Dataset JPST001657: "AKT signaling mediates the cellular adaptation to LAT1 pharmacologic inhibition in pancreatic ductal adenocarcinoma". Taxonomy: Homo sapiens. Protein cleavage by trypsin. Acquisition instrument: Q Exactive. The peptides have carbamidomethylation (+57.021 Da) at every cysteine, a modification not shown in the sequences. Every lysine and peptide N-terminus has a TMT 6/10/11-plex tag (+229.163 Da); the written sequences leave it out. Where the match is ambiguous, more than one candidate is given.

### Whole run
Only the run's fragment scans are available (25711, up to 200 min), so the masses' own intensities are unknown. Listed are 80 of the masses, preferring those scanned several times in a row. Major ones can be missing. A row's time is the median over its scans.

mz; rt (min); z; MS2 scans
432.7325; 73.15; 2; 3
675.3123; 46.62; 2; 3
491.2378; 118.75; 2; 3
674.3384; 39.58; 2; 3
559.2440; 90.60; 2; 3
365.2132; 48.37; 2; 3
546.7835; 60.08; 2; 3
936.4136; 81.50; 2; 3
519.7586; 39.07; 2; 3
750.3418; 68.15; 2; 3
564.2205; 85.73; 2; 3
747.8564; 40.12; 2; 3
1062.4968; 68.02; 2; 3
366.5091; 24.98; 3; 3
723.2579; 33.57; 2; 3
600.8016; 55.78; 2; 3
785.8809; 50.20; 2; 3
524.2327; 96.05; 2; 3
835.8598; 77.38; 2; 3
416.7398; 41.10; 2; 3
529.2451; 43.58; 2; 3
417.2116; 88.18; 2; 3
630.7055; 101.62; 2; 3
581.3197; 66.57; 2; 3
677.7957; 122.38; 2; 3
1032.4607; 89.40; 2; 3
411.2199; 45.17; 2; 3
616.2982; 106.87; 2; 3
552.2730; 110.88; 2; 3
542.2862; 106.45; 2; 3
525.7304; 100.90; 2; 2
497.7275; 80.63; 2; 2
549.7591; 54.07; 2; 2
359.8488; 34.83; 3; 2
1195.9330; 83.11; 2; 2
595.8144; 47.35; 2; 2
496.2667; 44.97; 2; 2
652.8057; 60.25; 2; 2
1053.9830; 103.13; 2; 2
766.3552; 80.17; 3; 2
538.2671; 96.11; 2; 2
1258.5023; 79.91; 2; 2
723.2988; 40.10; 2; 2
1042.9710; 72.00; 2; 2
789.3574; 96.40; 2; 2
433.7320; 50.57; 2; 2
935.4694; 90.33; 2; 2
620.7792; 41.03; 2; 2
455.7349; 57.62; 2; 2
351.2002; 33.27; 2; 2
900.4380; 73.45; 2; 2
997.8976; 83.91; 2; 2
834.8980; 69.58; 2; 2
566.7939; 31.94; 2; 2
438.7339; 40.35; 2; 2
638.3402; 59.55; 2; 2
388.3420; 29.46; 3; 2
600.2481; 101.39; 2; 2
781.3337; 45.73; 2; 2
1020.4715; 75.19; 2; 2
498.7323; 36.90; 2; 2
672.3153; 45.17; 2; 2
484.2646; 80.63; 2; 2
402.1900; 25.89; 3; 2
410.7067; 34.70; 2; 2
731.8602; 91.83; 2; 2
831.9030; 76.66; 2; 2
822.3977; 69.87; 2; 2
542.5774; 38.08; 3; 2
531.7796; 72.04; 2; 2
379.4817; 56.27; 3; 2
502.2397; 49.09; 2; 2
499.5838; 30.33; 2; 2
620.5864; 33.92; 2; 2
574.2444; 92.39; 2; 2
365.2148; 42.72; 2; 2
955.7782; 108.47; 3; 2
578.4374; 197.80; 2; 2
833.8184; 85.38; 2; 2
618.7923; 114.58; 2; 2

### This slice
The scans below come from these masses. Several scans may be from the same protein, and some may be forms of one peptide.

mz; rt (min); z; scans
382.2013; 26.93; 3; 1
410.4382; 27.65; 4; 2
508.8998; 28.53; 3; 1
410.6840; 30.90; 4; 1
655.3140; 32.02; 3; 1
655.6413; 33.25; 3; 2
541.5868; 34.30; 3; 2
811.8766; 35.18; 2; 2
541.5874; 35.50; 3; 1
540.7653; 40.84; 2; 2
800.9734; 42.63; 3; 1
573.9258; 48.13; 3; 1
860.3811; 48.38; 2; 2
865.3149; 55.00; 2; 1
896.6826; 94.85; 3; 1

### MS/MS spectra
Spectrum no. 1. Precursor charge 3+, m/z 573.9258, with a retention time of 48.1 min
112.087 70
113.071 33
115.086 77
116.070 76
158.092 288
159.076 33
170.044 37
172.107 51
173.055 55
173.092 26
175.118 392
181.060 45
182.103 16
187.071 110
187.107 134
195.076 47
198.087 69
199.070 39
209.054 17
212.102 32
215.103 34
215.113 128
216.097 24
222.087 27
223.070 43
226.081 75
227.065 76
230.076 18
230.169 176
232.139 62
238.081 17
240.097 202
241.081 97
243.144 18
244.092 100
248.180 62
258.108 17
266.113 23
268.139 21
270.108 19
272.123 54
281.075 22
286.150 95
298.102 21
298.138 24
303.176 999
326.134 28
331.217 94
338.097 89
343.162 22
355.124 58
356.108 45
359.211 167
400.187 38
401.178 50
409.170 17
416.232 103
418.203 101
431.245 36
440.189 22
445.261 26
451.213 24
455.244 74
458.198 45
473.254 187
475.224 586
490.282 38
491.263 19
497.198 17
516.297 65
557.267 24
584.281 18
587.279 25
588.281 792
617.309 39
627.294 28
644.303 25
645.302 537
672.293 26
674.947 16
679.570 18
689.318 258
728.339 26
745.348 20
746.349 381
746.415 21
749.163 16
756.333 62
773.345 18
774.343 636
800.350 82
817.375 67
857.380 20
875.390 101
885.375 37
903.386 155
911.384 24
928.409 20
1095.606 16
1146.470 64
ID: EGGDGEEQDVGDAGR
Certainty: confident, 99%
What each peak is: y1 175.12; y2 232.14; y3 303.18; y4 418.20; y5 475.22; y7 689.32; y8 817.38; b1 359.21; b2 416.23; b3 473.25; b4 588.28; b5 645.30; b6 774.34; b7 903.39; b9 1146.47; y1-NH3 158.09; y2-NH3 215.11; y3-NH3 286.15; y4-NH3 401.18; y5-NH3 458.20; y6-NH3 557.27; y7-NH3 672.29; y8-NH3 800.35; y9-H2O 928.41; b3-H2O 455.24; b5-H2O 627.29; b6-H2O 756.33; b7-H2O 885.38; a1 331.22; a3 445.26; a5 617.31; a6 746.35; a7 875.39; int(GE-CO) 159.08; int(GD) 173.06; int(GE) 187.07; int(DV-CO) 187.11; int(DV) 215.10; int(QD-CO) 216.10; int(GGD) 230.08; int(EQ-H2O) 240.10; int(QD) 244.09; int(EQ) 258.11; int(DVG) 272.12; int(QDV) 343.16; imm(R-NH3) 112.09; whole tag 230.17

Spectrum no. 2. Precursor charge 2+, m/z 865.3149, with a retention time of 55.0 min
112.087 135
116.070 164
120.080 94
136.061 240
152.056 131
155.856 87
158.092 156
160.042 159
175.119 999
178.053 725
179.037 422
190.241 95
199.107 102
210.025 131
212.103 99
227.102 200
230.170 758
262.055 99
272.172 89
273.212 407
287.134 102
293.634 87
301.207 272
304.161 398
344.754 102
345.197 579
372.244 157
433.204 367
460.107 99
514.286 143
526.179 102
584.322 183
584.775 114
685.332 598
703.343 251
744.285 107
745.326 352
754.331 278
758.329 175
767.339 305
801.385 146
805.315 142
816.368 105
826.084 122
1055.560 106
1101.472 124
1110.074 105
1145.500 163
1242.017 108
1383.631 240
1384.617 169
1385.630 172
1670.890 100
ID: AAS[Phospho]EDMT[Phospho]SDEER
Certainty: tentative, 55%
Other contenders: AAS[Phospho]EDMTS[Phospho]DEER [doubtful, 35%]; AASEDMT[Phospho]S[Phospho]DEER [doubtful, 10%]
The site of the modification is ambiguous.
What each peak is (top candidate): y1 175.12; y2 304.16; y3 433.20; b1 301.21; b2 372.24; y1-NH3 158.09; y2-NH3 287.13; b5-H3PO4 685.33; b6-H3PO4 816.37; a1 273.21; imm(R-NH3) 112.09; whole tag 230.17

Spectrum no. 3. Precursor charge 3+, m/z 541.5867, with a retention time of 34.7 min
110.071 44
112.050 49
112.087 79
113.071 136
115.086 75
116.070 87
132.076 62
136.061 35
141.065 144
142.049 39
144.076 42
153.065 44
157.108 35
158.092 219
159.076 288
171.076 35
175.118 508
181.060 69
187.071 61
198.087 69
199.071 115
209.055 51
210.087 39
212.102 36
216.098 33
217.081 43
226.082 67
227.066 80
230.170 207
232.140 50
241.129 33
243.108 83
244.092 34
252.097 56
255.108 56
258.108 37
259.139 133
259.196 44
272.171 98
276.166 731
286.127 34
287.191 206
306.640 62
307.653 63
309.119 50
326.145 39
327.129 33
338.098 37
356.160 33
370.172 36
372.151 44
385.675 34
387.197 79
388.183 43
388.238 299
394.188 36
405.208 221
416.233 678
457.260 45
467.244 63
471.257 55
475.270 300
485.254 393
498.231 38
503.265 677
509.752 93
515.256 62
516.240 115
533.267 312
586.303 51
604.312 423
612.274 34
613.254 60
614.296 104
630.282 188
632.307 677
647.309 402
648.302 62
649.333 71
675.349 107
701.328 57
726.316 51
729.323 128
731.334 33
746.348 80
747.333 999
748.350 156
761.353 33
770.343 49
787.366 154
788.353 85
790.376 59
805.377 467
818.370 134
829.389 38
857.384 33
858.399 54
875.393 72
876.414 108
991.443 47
ID: GESEN[Deamidated]AGTNQETR
Certainty: confident, 99%
What each peak is: y1 175.12; y2 276.17; y3 405.21; y4 533.27; y5 647.31; y6 748.35; y7 805.38; y8 876.41; y9 991.44; b1 287.19; b2 416.23; b3 503.27; b4 632.31; b5 747.33; b6 818.37; b7 875.39; y1-H2O 157.11; y1-NH3 158.09; y2-NH3 259.14; y3-H2O 387.20; y3-NH3 388.18; y4-H2O 515.26; y4-NH3 516.24; y5-NH3 630.28; y6-NH3 731.33; y7-H2O 787.37; y7-NH3 788.35; y7-H2O++ 394.19; y8-H2O 858.40; b3-H2O 485.25; b4-H2O 614.30; b5-H2O 729.32; b7-H2O 857.38; a1 259.20; a2 388.24; a3 475.27; a4 604.31; a6 790.38; int(GT-H2O) 141.07; int(GT) 159.08; int(N[Deamidated]A) 187.07; int(TN-H2O) 198.09; int(ES-H2O) 199.07; int(TN) 216.10; int(ES) 217.08; int(NQ) 243.11; int(N[Deamidated]AG) 244.09; int(QE) 258.11; int(NQE) 372.15; imm(R-NH3) 112.09; whole tag 230.17

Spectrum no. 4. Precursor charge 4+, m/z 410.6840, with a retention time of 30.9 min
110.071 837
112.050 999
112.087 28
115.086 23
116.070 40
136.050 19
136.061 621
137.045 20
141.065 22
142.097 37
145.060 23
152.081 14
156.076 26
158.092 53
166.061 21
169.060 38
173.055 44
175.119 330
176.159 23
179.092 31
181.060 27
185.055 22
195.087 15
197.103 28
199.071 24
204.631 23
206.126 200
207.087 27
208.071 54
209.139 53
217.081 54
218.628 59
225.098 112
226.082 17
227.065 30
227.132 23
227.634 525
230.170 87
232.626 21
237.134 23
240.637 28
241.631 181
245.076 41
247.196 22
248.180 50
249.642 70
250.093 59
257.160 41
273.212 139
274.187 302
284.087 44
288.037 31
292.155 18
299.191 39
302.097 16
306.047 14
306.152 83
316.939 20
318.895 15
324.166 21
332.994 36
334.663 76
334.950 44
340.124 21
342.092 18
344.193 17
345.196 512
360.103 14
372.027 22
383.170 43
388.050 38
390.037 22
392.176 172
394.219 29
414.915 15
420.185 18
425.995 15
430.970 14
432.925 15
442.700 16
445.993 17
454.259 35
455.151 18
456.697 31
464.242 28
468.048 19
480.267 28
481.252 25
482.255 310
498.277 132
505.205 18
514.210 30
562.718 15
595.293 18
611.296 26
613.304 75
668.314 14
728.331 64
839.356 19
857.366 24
ID: N[Deamidated]HEGDEDDSHVR
Certainty: confident, 99%
What each peak is: y1 175.12; y2 274.19; y3++ 206.13; y4 498.28; y4++ 249.64; y5 613.30; y6 728.33; y7 857.37; b1 345.20; b2 482.26; b2++ 241.63; b3 611.30; b3++ 306.15; b4 668.31; b4++ 334.66; b5++ 392.18; b6++ 456.70; b7++ 514.21; y1-NH3 158.09; y2-NH3 257.16; y3-NH3 394.22; y4-H2O 480.27; y4-NH3 481.25; y4-H2O++ 240.64; y5-H2O 595.29; y7-H2O 839.36; y7-H2O++ 420.19; b2-H2O 464.24; b2-H2O++ 232.63; b5-H2O++ 383.17; b7-H2O++ 505.21; b8-H2O++ 562.72; a2 454.26; int(GD-CO) 145.06; int(GD) 173.06; int(SH-CO) 197.10; int(SH-H2O) 207.09; int(HV-CO) 209.14; int(DE-CO) 217.08; int(SH) 225.10; int(DE-H2O) 227.07; int(HV) 237.13; int(DE) 245.08; int(EGD-H2O) 284.09; int(EGD) 302.10; int(SHV) 324.17; int(DSH) 340.12; int(DED-H2O) 342.09; int(DED) 360.10; int(DDSH) 455.15; imm(H) 110.07; imm(R-NH3) 112.09; whole tag 230.17

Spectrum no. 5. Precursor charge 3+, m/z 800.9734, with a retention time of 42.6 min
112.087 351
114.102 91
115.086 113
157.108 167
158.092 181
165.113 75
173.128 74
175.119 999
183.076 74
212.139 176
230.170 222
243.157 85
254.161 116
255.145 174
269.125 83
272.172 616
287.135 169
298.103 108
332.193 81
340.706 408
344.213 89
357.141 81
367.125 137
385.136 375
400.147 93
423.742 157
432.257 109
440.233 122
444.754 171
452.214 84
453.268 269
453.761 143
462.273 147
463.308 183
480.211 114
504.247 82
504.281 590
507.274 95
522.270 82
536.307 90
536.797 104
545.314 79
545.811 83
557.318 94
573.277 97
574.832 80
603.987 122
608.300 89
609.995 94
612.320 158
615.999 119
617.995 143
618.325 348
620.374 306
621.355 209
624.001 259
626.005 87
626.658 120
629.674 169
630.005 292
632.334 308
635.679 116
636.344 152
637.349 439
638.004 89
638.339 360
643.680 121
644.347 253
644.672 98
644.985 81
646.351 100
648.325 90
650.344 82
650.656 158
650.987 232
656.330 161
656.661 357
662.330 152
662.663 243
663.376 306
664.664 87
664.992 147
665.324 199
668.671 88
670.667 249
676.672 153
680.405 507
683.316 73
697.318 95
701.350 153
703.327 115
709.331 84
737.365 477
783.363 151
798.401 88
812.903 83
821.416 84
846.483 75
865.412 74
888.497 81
ID: no reliable match

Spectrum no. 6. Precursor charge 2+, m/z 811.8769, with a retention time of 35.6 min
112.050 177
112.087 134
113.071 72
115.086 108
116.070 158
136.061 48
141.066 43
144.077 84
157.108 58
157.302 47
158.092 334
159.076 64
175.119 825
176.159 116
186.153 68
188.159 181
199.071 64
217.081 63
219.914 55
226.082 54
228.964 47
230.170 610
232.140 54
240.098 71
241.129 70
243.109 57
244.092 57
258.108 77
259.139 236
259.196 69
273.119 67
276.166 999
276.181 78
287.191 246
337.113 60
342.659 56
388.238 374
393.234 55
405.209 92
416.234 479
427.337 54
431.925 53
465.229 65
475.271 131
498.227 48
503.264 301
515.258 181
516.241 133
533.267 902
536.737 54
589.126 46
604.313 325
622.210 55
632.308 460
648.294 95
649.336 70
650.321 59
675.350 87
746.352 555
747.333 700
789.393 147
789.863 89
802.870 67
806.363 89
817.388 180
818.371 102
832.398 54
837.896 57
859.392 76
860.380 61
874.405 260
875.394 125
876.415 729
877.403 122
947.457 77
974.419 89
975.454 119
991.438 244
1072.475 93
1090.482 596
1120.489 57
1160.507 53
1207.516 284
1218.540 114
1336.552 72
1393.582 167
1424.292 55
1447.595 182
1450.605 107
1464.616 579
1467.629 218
The same neutral mass as scan 3, at another charge. A modification may sit on another residue here, which would move the fragments between the two sites. Shared peaks include that scan's b2, b3, b4, y1, y2, y3, y4 and y9.
ID: GESENAGTN[Deamidated]QETR
Certainty: confident, 99%
What each peak is: y1 175.12; y2 276.17; y3 405.21; y4 533.27; y5 648.29; y7 806.36; y8 877.40; y9 991.44; y10 1120.49; y11 1207.52; y12 1336.55; b1 287.19; b2 416.23; b3 503.26; b4 632.31; b5 746.35; b6 817.39; b7 874.41; b8 975.45; b9 1090.48; b10 1218.54; y1-H2O 157.11; y1-NH3 158.09; y2-NH3 259.14; y4-H2O 515.26; y4-NH3 516.24; y8-H2O 859.39; y8-NH3 860.38; y9-NH3 974.42; b9-H2O 1072.48; a1 259.20; a2 388.24; a3 475.27; a4 604.31; a6 789.39; a8 947.46; precursor-H2O++ 802.87; int(GT-H2O) 141.07; int(GT) 159.08; int(ES-H2O) 199.07; int(ES) 217.08; int(EN-H2O) 226.08; int(QE-H2O) 240.10; int(NAG) 243.11; int(EN) 244.09; int(QE) 258.11; imm(R-NH3) 112.09; whole tag 230.17

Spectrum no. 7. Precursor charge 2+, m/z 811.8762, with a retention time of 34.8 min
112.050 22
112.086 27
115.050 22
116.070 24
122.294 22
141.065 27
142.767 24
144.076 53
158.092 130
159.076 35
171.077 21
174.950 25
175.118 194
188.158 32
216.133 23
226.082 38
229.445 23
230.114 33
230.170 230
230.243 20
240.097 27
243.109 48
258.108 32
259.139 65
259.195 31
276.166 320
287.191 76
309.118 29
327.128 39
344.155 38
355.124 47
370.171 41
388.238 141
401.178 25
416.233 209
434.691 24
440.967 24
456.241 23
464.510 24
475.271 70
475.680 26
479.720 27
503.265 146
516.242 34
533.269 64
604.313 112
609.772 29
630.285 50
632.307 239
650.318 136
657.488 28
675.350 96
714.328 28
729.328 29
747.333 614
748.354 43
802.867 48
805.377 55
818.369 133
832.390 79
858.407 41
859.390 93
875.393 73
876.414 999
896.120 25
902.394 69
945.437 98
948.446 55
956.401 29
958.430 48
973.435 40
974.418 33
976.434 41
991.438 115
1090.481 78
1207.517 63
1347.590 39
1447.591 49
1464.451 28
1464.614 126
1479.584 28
Same neutral mass as scan 3, at another charge and at about the same time. Recurring here: scan 3's b7, y1, y2, y4, y6, y7, y8 and y9.
ID: GESEN[Deamidated]AGTNQETR
Certainty: confident, 99%
What each peak is: y1 175.12; y2 276.17; y4 533.27; y6 748.35; y7 805.38; y8 876.41; y9 991.44; y11 1207.52; b1 287.19; b2 416.23; b3 503.27; b4 632.31; b5 747.33; b6 818.37; b7 875.39; b8 976.43; b9 1090.48; b11 1347.59; y1-NH3 158.09; y2-NH3 259.14; y4-NH3 516.24; y5-NH3 630.29; y8-H2O 858.41; y8-NH3 859.39; y9-H2O 973.44; y9-NH3 974.42; b5-H2O 729.33; b8-H2O 958.43; a1 259.20; a2 388.24; a3 475.27; a4 604.31; a8 948.45; precursor-H2O++ 802.87; int(GT-H2O) 141.07; int(GT) 159.08; int(AGT) 230.11; int(QE-H2O) 240.10; int(NQ) 243.11; int(QE) 258.11; int(TNQ) 344.16; int(GTNQ) 401.18; imm(R-NH3) 112.09; whole tag 230.17

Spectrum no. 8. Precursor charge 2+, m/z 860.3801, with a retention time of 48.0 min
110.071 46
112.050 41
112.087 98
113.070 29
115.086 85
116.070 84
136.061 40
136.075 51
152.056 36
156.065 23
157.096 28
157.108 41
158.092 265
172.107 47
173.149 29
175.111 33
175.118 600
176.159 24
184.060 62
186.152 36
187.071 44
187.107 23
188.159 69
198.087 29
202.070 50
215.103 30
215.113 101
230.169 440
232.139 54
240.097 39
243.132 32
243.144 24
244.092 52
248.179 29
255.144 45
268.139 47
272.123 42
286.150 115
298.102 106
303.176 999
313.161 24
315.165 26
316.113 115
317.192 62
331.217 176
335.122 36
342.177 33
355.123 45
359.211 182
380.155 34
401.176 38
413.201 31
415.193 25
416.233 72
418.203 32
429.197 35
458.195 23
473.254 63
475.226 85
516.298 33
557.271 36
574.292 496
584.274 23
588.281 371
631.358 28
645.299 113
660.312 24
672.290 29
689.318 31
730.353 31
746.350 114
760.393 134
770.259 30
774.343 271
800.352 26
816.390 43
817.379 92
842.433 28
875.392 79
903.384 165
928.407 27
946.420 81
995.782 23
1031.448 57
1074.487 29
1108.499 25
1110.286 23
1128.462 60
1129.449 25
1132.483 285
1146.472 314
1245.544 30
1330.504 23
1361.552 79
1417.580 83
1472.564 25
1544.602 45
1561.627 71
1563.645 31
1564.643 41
Same neutral mass as scan 1, in a different charge state and at about the same time. Recurring here: scan 1's b9, y1, y2, y3, y4, y5, y7 and y8.
ID: EGGDGEEQDVGDAGR
Certainty: fairly confident, 90%
What each peak is: y1 175.12; y2 232.14; y3 303.18; y4 418.20; y5 475.23; y6 574.29; y7 689.32; y8 817.38; y9 946.42; y11 1132.48; y14 1361.55; b1 359.21; b2 416.23; b3 473.25; b4 588.28; b5 645.30; b6 774.34; b7 903.38; b8 1031.45; b9 1146.47; b10 1245.54; b12 1417.58; y1-H2O 157.11; y1-NH3 158.09; y2-NH3 215.11; y3-NH3 286.15; y4-NH3 401.18; y5-NH3 458.20; y6-NH3 557.27; y7-NH3 672.29; y8-NH3 800.35; y9-H2O 928.41; b9-H2O 1128.46; b9-NH3 1129.45; a1 331.22; a6 746.35; a7 875.39; int(VG) 157.10; int(GE) 187.07; int(DV-CO) 187.11; int(DV) 215.10; int(QD) 244.09; int(DVG) 272.12; int(GEE-H2O) 298.10; int(GEE) 316.11; imm(R-NH3) 112.09; whole tag 230.17

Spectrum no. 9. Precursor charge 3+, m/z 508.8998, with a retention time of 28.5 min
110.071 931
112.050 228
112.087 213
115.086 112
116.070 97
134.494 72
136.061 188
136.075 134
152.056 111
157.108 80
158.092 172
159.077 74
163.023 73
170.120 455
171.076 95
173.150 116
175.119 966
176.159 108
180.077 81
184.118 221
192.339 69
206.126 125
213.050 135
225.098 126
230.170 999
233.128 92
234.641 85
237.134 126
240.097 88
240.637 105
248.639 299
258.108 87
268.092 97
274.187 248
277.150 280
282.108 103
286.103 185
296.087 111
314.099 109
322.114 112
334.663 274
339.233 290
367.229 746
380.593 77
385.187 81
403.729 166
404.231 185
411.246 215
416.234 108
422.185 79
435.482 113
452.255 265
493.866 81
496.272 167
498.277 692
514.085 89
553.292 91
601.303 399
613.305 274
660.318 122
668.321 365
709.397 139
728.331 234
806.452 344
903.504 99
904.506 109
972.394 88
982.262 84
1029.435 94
Compared with scan 4, the neutral mass is about 115.03 Da lighter. Shared peaks include scan 4's y1, y2, y3++, y4, y5 and y6. Moved by the same mass, divided by the ion's charge: scan 4's b2 to 367.23 (b1 here), b2++ to 184.12 (b1++ here), b3 to 496.27 (b2 here), b3++ to 248.64 (b2++ here), b4 to 553.29 (b3 here).
ID: HEGDEDDSHVR
Certainty: confident, 99%
What each peak is: y1 175.12; y2 274.19; y3 411.25; y3++ 206.13; y4 498.28; y5 613.31; y6 728.33; y8 972.39; b1 367.23; b1++ 184.12; b2 496.27; b2++ 248.64; b3 553.29; b3++ 277.15; b4 668.32; b4++ 334.66; y1-H2O 157.11; y1-NH3 158.09; y4-H2O++ 240.64; a1 339.23; int(SH) 225.10; int(HV) 237.13; imm(H) 110.07; imm(R-NH3) 112.09; whole tag 230.17

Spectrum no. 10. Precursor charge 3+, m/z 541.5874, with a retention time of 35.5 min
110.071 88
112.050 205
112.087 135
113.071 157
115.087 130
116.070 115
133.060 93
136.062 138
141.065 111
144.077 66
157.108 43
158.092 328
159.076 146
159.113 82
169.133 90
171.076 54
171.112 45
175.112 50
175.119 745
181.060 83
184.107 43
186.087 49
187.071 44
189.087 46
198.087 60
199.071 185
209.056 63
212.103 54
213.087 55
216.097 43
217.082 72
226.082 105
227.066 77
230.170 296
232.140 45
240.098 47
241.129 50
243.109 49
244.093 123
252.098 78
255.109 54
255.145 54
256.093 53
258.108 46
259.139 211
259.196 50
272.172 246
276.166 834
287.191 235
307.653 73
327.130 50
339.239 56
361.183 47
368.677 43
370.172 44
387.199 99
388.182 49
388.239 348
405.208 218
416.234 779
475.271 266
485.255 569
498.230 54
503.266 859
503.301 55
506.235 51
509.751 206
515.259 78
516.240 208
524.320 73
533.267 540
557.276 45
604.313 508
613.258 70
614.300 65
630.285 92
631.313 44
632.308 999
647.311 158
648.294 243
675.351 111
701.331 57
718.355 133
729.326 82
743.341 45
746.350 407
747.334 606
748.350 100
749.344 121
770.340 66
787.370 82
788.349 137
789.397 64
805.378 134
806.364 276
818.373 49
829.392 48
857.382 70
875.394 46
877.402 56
Same neutral mass as scan 6, at another charge and at about the same time. A modification may sit on another residue here, which would move the fragments between the two sites. Shared peaks include scan 6's b1, b2, b3, b4, y1, y2, y3 and y4.
ID: GESEN[Deamidated]AGTNQETR
Certainty: leaning, 75%
Other contenders: GESENAGTN[Deamidated]QETR [doubtful, 10%]; something else [doubtful, 15%]
The site of the modification is ambiguous.
What each peak is (top candidate): y1 175.12; y2 276.17; y3 405.21; y4 533.27; y5 647.31; y6 748.35; y7 805.38; b1 287.19; b2 416.23; b3 503.27; b4 632.31; b5 747.33; b6 818.37; b7 875.39; y1-H2O 157.11; y1-NH3 158.09; y2-NH3 259.14; y3-H2O 387.20; y3-NH3 388.18; y4-H2O 515.26; y4-NH3 516.24; y5-NH3 630.29; y7-H2O 787.37; y7-NH3 788.35; b3-H2O 485.26; b4-H2O 614.30; b5-H2O 729.33; b7-H2O 857.38; a1 259.20; a2 388.24; a3 475.27; a4 604.31; int(GT-H2O) 141.07; int(GT) 159.08; int(N[Deamidated]A) 187.07; int(ES-CO) 189.09; int(TN-H2O) 198.09; int(ES-H2O) 199.07; int(TN) 216.10; int(ES) 217.08; int(QE-H2O) 240.10; int(NQ) 243.11; int(N[Deamidated]AG) 244.09; int(QE) 258.11; imm(R-NH3) 112.09; whole tag 230.17

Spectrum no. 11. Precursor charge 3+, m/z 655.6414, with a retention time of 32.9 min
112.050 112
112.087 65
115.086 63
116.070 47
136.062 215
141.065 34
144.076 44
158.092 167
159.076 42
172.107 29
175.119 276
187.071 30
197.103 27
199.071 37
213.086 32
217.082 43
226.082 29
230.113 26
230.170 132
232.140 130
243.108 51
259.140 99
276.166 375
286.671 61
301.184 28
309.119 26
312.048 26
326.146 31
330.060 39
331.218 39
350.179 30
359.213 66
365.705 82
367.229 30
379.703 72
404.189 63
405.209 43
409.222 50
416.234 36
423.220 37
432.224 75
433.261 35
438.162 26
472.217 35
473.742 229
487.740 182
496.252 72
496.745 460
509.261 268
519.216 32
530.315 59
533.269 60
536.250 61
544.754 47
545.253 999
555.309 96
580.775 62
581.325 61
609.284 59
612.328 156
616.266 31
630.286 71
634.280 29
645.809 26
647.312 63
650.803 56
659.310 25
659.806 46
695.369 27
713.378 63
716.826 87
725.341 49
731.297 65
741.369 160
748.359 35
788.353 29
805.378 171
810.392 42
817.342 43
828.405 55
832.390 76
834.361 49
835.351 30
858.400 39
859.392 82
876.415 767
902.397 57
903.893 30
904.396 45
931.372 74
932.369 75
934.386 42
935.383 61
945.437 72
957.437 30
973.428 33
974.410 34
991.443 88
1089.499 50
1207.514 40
Against scan 6, this peptide measures about 342.16 Da heavier. Shared peaks include that scan's y1, y2, y3, y4, y9 and y11.
ID: EGRGESEN[Deamidated]AGTNQETR
Certainty: confident, 99%
What each peak is: y1 175.12; y2 276.17; y3 405.21; y4 533.27; y5 647.31; y6 748.36; y7 805.38; y8 876.42; y9 991.44; y11 1207.51; b1 359.21; b2 416.23; b3++ 286.67; b5++ 379.70; b6++ 423.22; b7++ 487.74; b8 1089.50; b8++ 545.25; b9++ 580.78; b10++ 609.28; b11++ 659.81; b12++ 716.83; y1-NH3 158.09; y2-NH3 259.14; y5-NH3 630.29; y7-NH3 788.35; y8-H2O 858.40; y8-NH3 859.39; y9-H2O 973.43; y9-NH3 974.41; b3-NH3 555.31; b4-NH3 612.33; b5-NH3 741.37; b6-NH3 828.41; b7-NH3 957.44; b8-H2O++ 536.25; b11-H2O++ 650.80; a1 331.22; int(GT-H2O) 141.07; int(GT) 159.08; int(GE) 187.07; int(ES-H2O) 199.07; int(ES) 217.08; int(AGT) 230.11; int(NQ) 243.11; imm(R-NH3) 112.09; whole tag 230.17

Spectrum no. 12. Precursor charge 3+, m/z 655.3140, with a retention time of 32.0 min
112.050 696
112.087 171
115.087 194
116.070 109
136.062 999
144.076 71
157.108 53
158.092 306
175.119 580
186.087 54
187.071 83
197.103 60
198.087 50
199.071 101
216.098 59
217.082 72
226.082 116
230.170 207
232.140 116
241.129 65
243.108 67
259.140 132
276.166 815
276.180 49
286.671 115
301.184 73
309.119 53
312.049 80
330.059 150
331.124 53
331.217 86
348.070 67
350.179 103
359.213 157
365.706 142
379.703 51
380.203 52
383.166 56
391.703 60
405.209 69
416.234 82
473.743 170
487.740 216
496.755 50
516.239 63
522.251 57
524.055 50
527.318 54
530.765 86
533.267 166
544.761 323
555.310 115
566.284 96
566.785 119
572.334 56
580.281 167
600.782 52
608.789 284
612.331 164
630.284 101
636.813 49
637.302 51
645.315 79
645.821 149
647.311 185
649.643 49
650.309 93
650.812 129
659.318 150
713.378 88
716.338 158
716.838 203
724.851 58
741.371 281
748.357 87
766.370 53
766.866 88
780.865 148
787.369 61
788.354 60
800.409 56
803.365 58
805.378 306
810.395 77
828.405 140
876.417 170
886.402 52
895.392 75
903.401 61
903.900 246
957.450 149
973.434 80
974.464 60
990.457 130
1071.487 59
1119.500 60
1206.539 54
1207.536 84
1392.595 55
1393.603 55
Relative to scan 11, this peptide measures about 0.98 Da lighter. Recurring here: that scan's y1, y2, y3, y4, y5, y6, y7 and y8. Shifted by that mass, divided by the ion's charge: scan 11's b8++ to 544.76, b9++ to 580.28, b10++ to 608.79, b11++ to 659.32, b12++ to 716.34.
ID: EGRGESENAGTNQETR
Certainty: confident, 99%
What each peak is: y1 175.12; y2 276.17; y3 405.21; y4 533.27; y5 647.31; y6 748.36; y7 805.38; y8 876.42; y9 990.46; y10 1119.50; y11 1206.54; y13 1392.60; y15++ 803.37; b1 359.21; b2 416.23; b3 572.33; b3++ 286.67; b5++ 379.70; b7 974.46; b7++ 487.74; b8++ 544.76; b9++ 580.28; b10++ 608.79; b11++ 659.32; b12++ 716.34; y1-H2O 157.11; y1-NH3 158.09; y2-NH3 259.14; y4-NH3 516.24; y5-NH3 630.28; y7-H2O 787.37; y7-NH3 788.35; y9-NH3 973.43; b3-NH3 555.31; b4-NH3 612.33; b5-NH3 741.37; b6-NH3 828.41; b7-NH3 957.45; b8-NH3 1071.49; b11-H2O++ 650.31; b15-H2O++ 886.40; a1 331.22; precursor-NH3+++ 649.64; int(NA) 186.09; int(GE) 187.07; int(TN-H2O) 198.09; int(ES-H2O) 199.07; int(TN) 216.10; int(ES) 217.08; int(NQ) 243.11; int(SEN) 331.12; imm(R-NH3) 112.09; whole tag 230.17; b11-H2O++ M+1 650.81; b12++ M+1 716.84; y13 M+1 1393.60

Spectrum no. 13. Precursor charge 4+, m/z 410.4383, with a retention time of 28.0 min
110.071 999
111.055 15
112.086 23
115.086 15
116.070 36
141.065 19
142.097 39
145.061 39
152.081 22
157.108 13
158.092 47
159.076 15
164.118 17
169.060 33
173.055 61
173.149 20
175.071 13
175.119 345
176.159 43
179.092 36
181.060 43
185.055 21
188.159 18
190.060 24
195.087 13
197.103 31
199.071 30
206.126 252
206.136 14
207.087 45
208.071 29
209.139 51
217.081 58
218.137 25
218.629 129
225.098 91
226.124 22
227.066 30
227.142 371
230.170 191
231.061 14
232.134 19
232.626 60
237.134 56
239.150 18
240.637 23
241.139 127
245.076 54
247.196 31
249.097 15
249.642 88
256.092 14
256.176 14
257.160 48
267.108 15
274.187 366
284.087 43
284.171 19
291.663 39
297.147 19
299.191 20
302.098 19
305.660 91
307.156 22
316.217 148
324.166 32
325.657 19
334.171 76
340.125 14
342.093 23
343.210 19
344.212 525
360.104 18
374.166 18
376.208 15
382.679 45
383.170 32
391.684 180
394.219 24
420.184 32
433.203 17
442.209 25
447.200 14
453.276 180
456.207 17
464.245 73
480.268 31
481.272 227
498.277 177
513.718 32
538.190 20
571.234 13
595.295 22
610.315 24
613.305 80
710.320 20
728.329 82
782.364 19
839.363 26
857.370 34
Relative to scan 4, the neutral mass is about 0.98 Da lighter. The peaks in common include that scan's y1, y2, y3++, y4, y4++, y5, y6 and y7. Shifted by that mass, divided by the ion's charge: that scan's b1 to 344.21, b2 to 481.27, b2++ to 241.14, b3 to 610.32, b3++ to 305.66.
ID: NHEGDEDDSHVR
Certainty: confident, 99%
What each peak is: y1 175.12; y2 274.19; y3++ 206.13; y4 498.28; y4++ 249.64; y5 613.31; y5++ 307.16; y6 728.33; y7 857.37; b1 344.21; b2 481.27; b2++ 241.14; b3 610.32; b3++ 305.66; b4++ 334.17; b5 782.36; b5++ 391.68; b6++ 456.21; b7++ 513.72; b8++ 571.23; y1-H2O 157.11; y1-NH3 158.09; y2-H2O 256.18; y2-NH3 257.16; y3-NH3 394.22; y4-H2O 480.27; y4-H2O++ 240.64; y5-H2O 595.30; y6-H2O 710.32; y7-H2O 839.36; y7-H2O++ 420.18; b2-NH3 464.25; b2-H2O++ 232.13; b2-NH3++ 232.63; b3-NH3++ 297.15; b4-NH3++ 325.66; b5-H2O++ 382.68; b5-NH3++ 383.17; b6-H2O++ 447.20; a1 316.22; a2 453.28; int(GD-CO) 145.06; int(GD) 173.06; int(SH-CO) 197.10; int(SH-H2O) 207.09; int(HV-CO) 209.14; int(DE-CO) 217.08; int(SH) 225.10; int(DE-H2O) 227.07; int(DD) 231.06; int(HV) 237.13; int(DE) 245.08; int(HE-H2O) 249.10; int(HE) 267.11; int(EGD-H2O) 284.09; int(EGD) 302.10; int(SHV) 324.17; int(DSH) 340.13; int(DED-H2O) 342.09; int(DED) 360.10; imm(H) 110.07; imm(R-NH3) 112.09; whole tag 230.17

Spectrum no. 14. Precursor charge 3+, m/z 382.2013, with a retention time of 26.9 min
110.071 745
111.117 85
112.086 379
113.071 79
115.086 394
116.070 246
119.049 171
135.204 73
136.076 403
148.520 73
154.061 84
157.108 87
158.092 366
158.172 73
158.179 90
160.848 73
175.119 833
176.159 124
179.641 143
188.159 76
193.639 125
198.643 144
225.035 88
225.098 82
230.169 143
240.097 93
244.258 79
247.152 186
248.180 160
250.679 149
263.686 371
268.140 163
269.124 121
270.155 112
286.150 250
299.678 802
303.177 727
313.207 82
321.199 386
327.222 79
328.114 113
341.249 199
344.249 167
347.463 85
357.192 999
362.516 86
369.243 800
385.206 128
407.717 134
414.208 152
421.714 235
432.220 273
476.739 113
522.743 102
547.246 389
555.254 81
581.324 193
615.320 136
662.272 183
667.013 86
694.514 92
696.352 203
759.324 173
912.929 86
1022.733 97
ID: RPDDEQR
Certainty: confident, 99%
What each peak is: y1 175.12; y2 303.18; y3 432.22; y4 547.25; y5 662.27; y6 759.32; b1++ 193.64; b3++ 299.68; b4++ 357.19; b5++ 421.71; y1-H2O 157.11; y1-NH3 158.09; y2-NH3 286.15; y3-H2O 414.21; b3-NH3 581.32; b4-NH3 696.35; b6-H2O++ 476.74; int(PDD) 328.11; imm(R-NH3) 112.09; whole tag 230.17

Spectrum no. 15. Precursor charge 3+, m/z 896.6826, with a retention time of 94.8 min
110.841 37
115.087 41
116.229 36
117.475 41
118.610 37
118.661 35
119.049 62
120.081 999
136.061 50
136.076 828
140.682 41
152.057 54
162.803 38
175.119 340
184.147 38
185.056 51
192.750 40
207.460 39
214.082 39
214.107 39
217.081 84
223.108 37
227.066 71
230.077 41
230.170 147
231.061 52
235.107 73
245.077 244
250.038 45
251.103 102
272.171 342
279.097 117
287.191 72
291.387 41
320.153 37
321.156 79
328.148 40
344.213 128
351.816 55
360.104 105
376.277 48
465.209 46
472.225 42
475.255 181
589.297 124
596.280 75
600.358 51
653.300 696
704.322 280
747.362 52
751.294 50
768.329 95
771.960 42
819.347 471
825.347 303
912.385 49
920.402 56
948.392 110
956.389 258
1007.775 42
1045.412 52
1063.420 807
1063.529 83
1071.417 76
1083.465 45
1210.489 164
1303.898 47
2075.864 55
ID: GGMNDDEDFYDEDMGDGGGGSYR
Certainty: confident, 99%
What each peak is: y1 175.12; y6 596.28; y7 653.30; y8 768.33; y9 825.35; y10 956.39; y11 1071.42; b1 287.19; b2 344.21; b3 475.26; b4 589.30; b5 704.32; b6 819.35; b7 948.39; b8 1063.42; b9 1210.49; y2-NH3 321.16; y4-NH3 465.21; y8-NH3 751.29; b8-H2O 1045.41; a7 920.40; int(DE-CO) 217.08; int(SY-CO) 223.11; int(DE-H2O) 227.07; int(ND) 230.08; int(DD) 231.06; int(DE) 245.08; int(SY) 251.10; int(YD) 279.10; int(DDE) 360.10; imm(F) 120.08; imm(Y) 136.08; whole tag 230.17

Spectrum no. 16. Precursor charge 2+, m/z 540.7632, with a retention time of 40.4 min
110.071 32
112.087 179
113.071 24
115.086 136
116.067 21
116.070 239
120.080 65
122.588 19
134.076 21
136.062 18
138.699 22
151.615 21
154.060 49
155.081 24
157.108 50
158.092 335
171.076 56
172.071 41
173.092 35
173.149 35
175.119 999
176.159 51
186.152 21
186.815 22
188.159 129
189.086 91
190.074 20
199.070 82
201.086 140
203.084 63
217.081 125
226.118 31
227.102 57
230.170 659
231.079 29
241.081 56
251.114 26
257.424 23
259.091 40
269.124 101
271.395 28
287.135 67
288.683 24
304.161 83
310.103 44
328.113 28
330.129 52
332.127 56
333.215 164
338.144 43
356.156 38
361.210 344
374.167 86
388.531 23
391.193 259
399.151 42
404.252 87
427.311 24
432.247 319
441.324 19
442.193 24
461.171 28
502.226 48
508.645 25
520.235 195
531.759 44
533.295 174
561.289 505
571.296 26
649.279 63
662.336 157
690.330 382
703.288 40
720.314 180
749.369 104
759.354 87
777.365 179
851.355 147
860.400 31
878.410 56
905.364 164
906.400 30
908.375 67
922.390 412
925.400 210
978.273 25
ID: MAEESER
Certainty: confident, 99%
What each peak is: y1 175.12; y2 304.16; y3 391.19; y4 520.24; y5 649.28; y6 720.31; b1 361.21; b2 432.25; b3 561.29; b4 690.33; b5 777.37; b6 906.40; y1-H2O 157.11; y1-NH3 158.09; y2-NH3 287.14; y3-NH3 374.17; y4-H2O 502.23; y6-NH3 703.29; b5-H2O 759.35; a1 333.22; a2 404.25; a3 533.30; a4 662.34; a5 749.37; a6 878.41; precursor-H2O++ 531.76; int(AE-CO) 173.09; int(ES-CO) 189.09; int(ES-H2O) 199.07; int(AE) 201.09; int(ES) 217.08; int(EE-H2O) 241.08; int(EE) 259.09; int(AEE) 330.13; imm(R-NH3) 112.09; whole tag 230.17

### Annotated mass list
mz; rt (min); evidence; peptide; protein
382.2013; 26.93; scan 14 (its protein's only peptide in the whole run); RPDDEQR; RELCH (rests on one peptide)
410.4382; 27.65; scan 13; NHEGDEDDSHVR; STUB1
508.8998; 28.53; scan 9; HEGDEDDSHVR; STUB1
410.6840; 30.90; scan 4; N[Deamidated]HEGDEDDSHVR; STUB1
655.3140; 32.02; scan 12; EGRGESENAGTNQETR; SRSF4
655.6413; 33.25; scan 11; EGRGESEN[Deamidated]AGTNQETR; SRSF4
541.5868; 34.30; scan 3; GESEN[Deamidated]AGTNQETR; SRSF4
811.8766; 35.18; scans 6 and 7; GESEN[Deamidated]AGTNQETR; SRSF4
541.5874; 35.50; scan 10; GESEN[Deamidated]AGTNQETR (site uncertain); SRSF4
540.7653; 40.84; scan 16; MAEESER; NF2
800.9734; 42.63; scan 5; unassigned; -
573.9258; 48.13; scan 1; EGGDGEEQDVGDAGR; LRRC47
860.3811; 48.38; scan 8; EGGDGEEQDVGDAGR; LRRC47
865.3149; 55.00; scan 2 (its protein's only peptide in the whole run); AAS[Phospho]EDMT[Phospho]SDEER (site uncertain); CIC (rests on one peptide)
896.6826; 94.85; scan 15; GGMNDDEDFYDEDMGDGGGGSYR; ZC3H4

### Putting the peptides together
- Scans 3, 6, 7, 10, 11 and 12: 2 peptides of Serine/arginine-rich splicing factor 4 (SRSF4, Q08170). These scans cover residues 426-441 of its 494 residues.
- Scans 4, 9 and 13: 2 peptides of E3 ubiquitin-protein ligase CHIP (STUB1, Q9UNE7). These scans cover residues 183-194 of its 303 residues.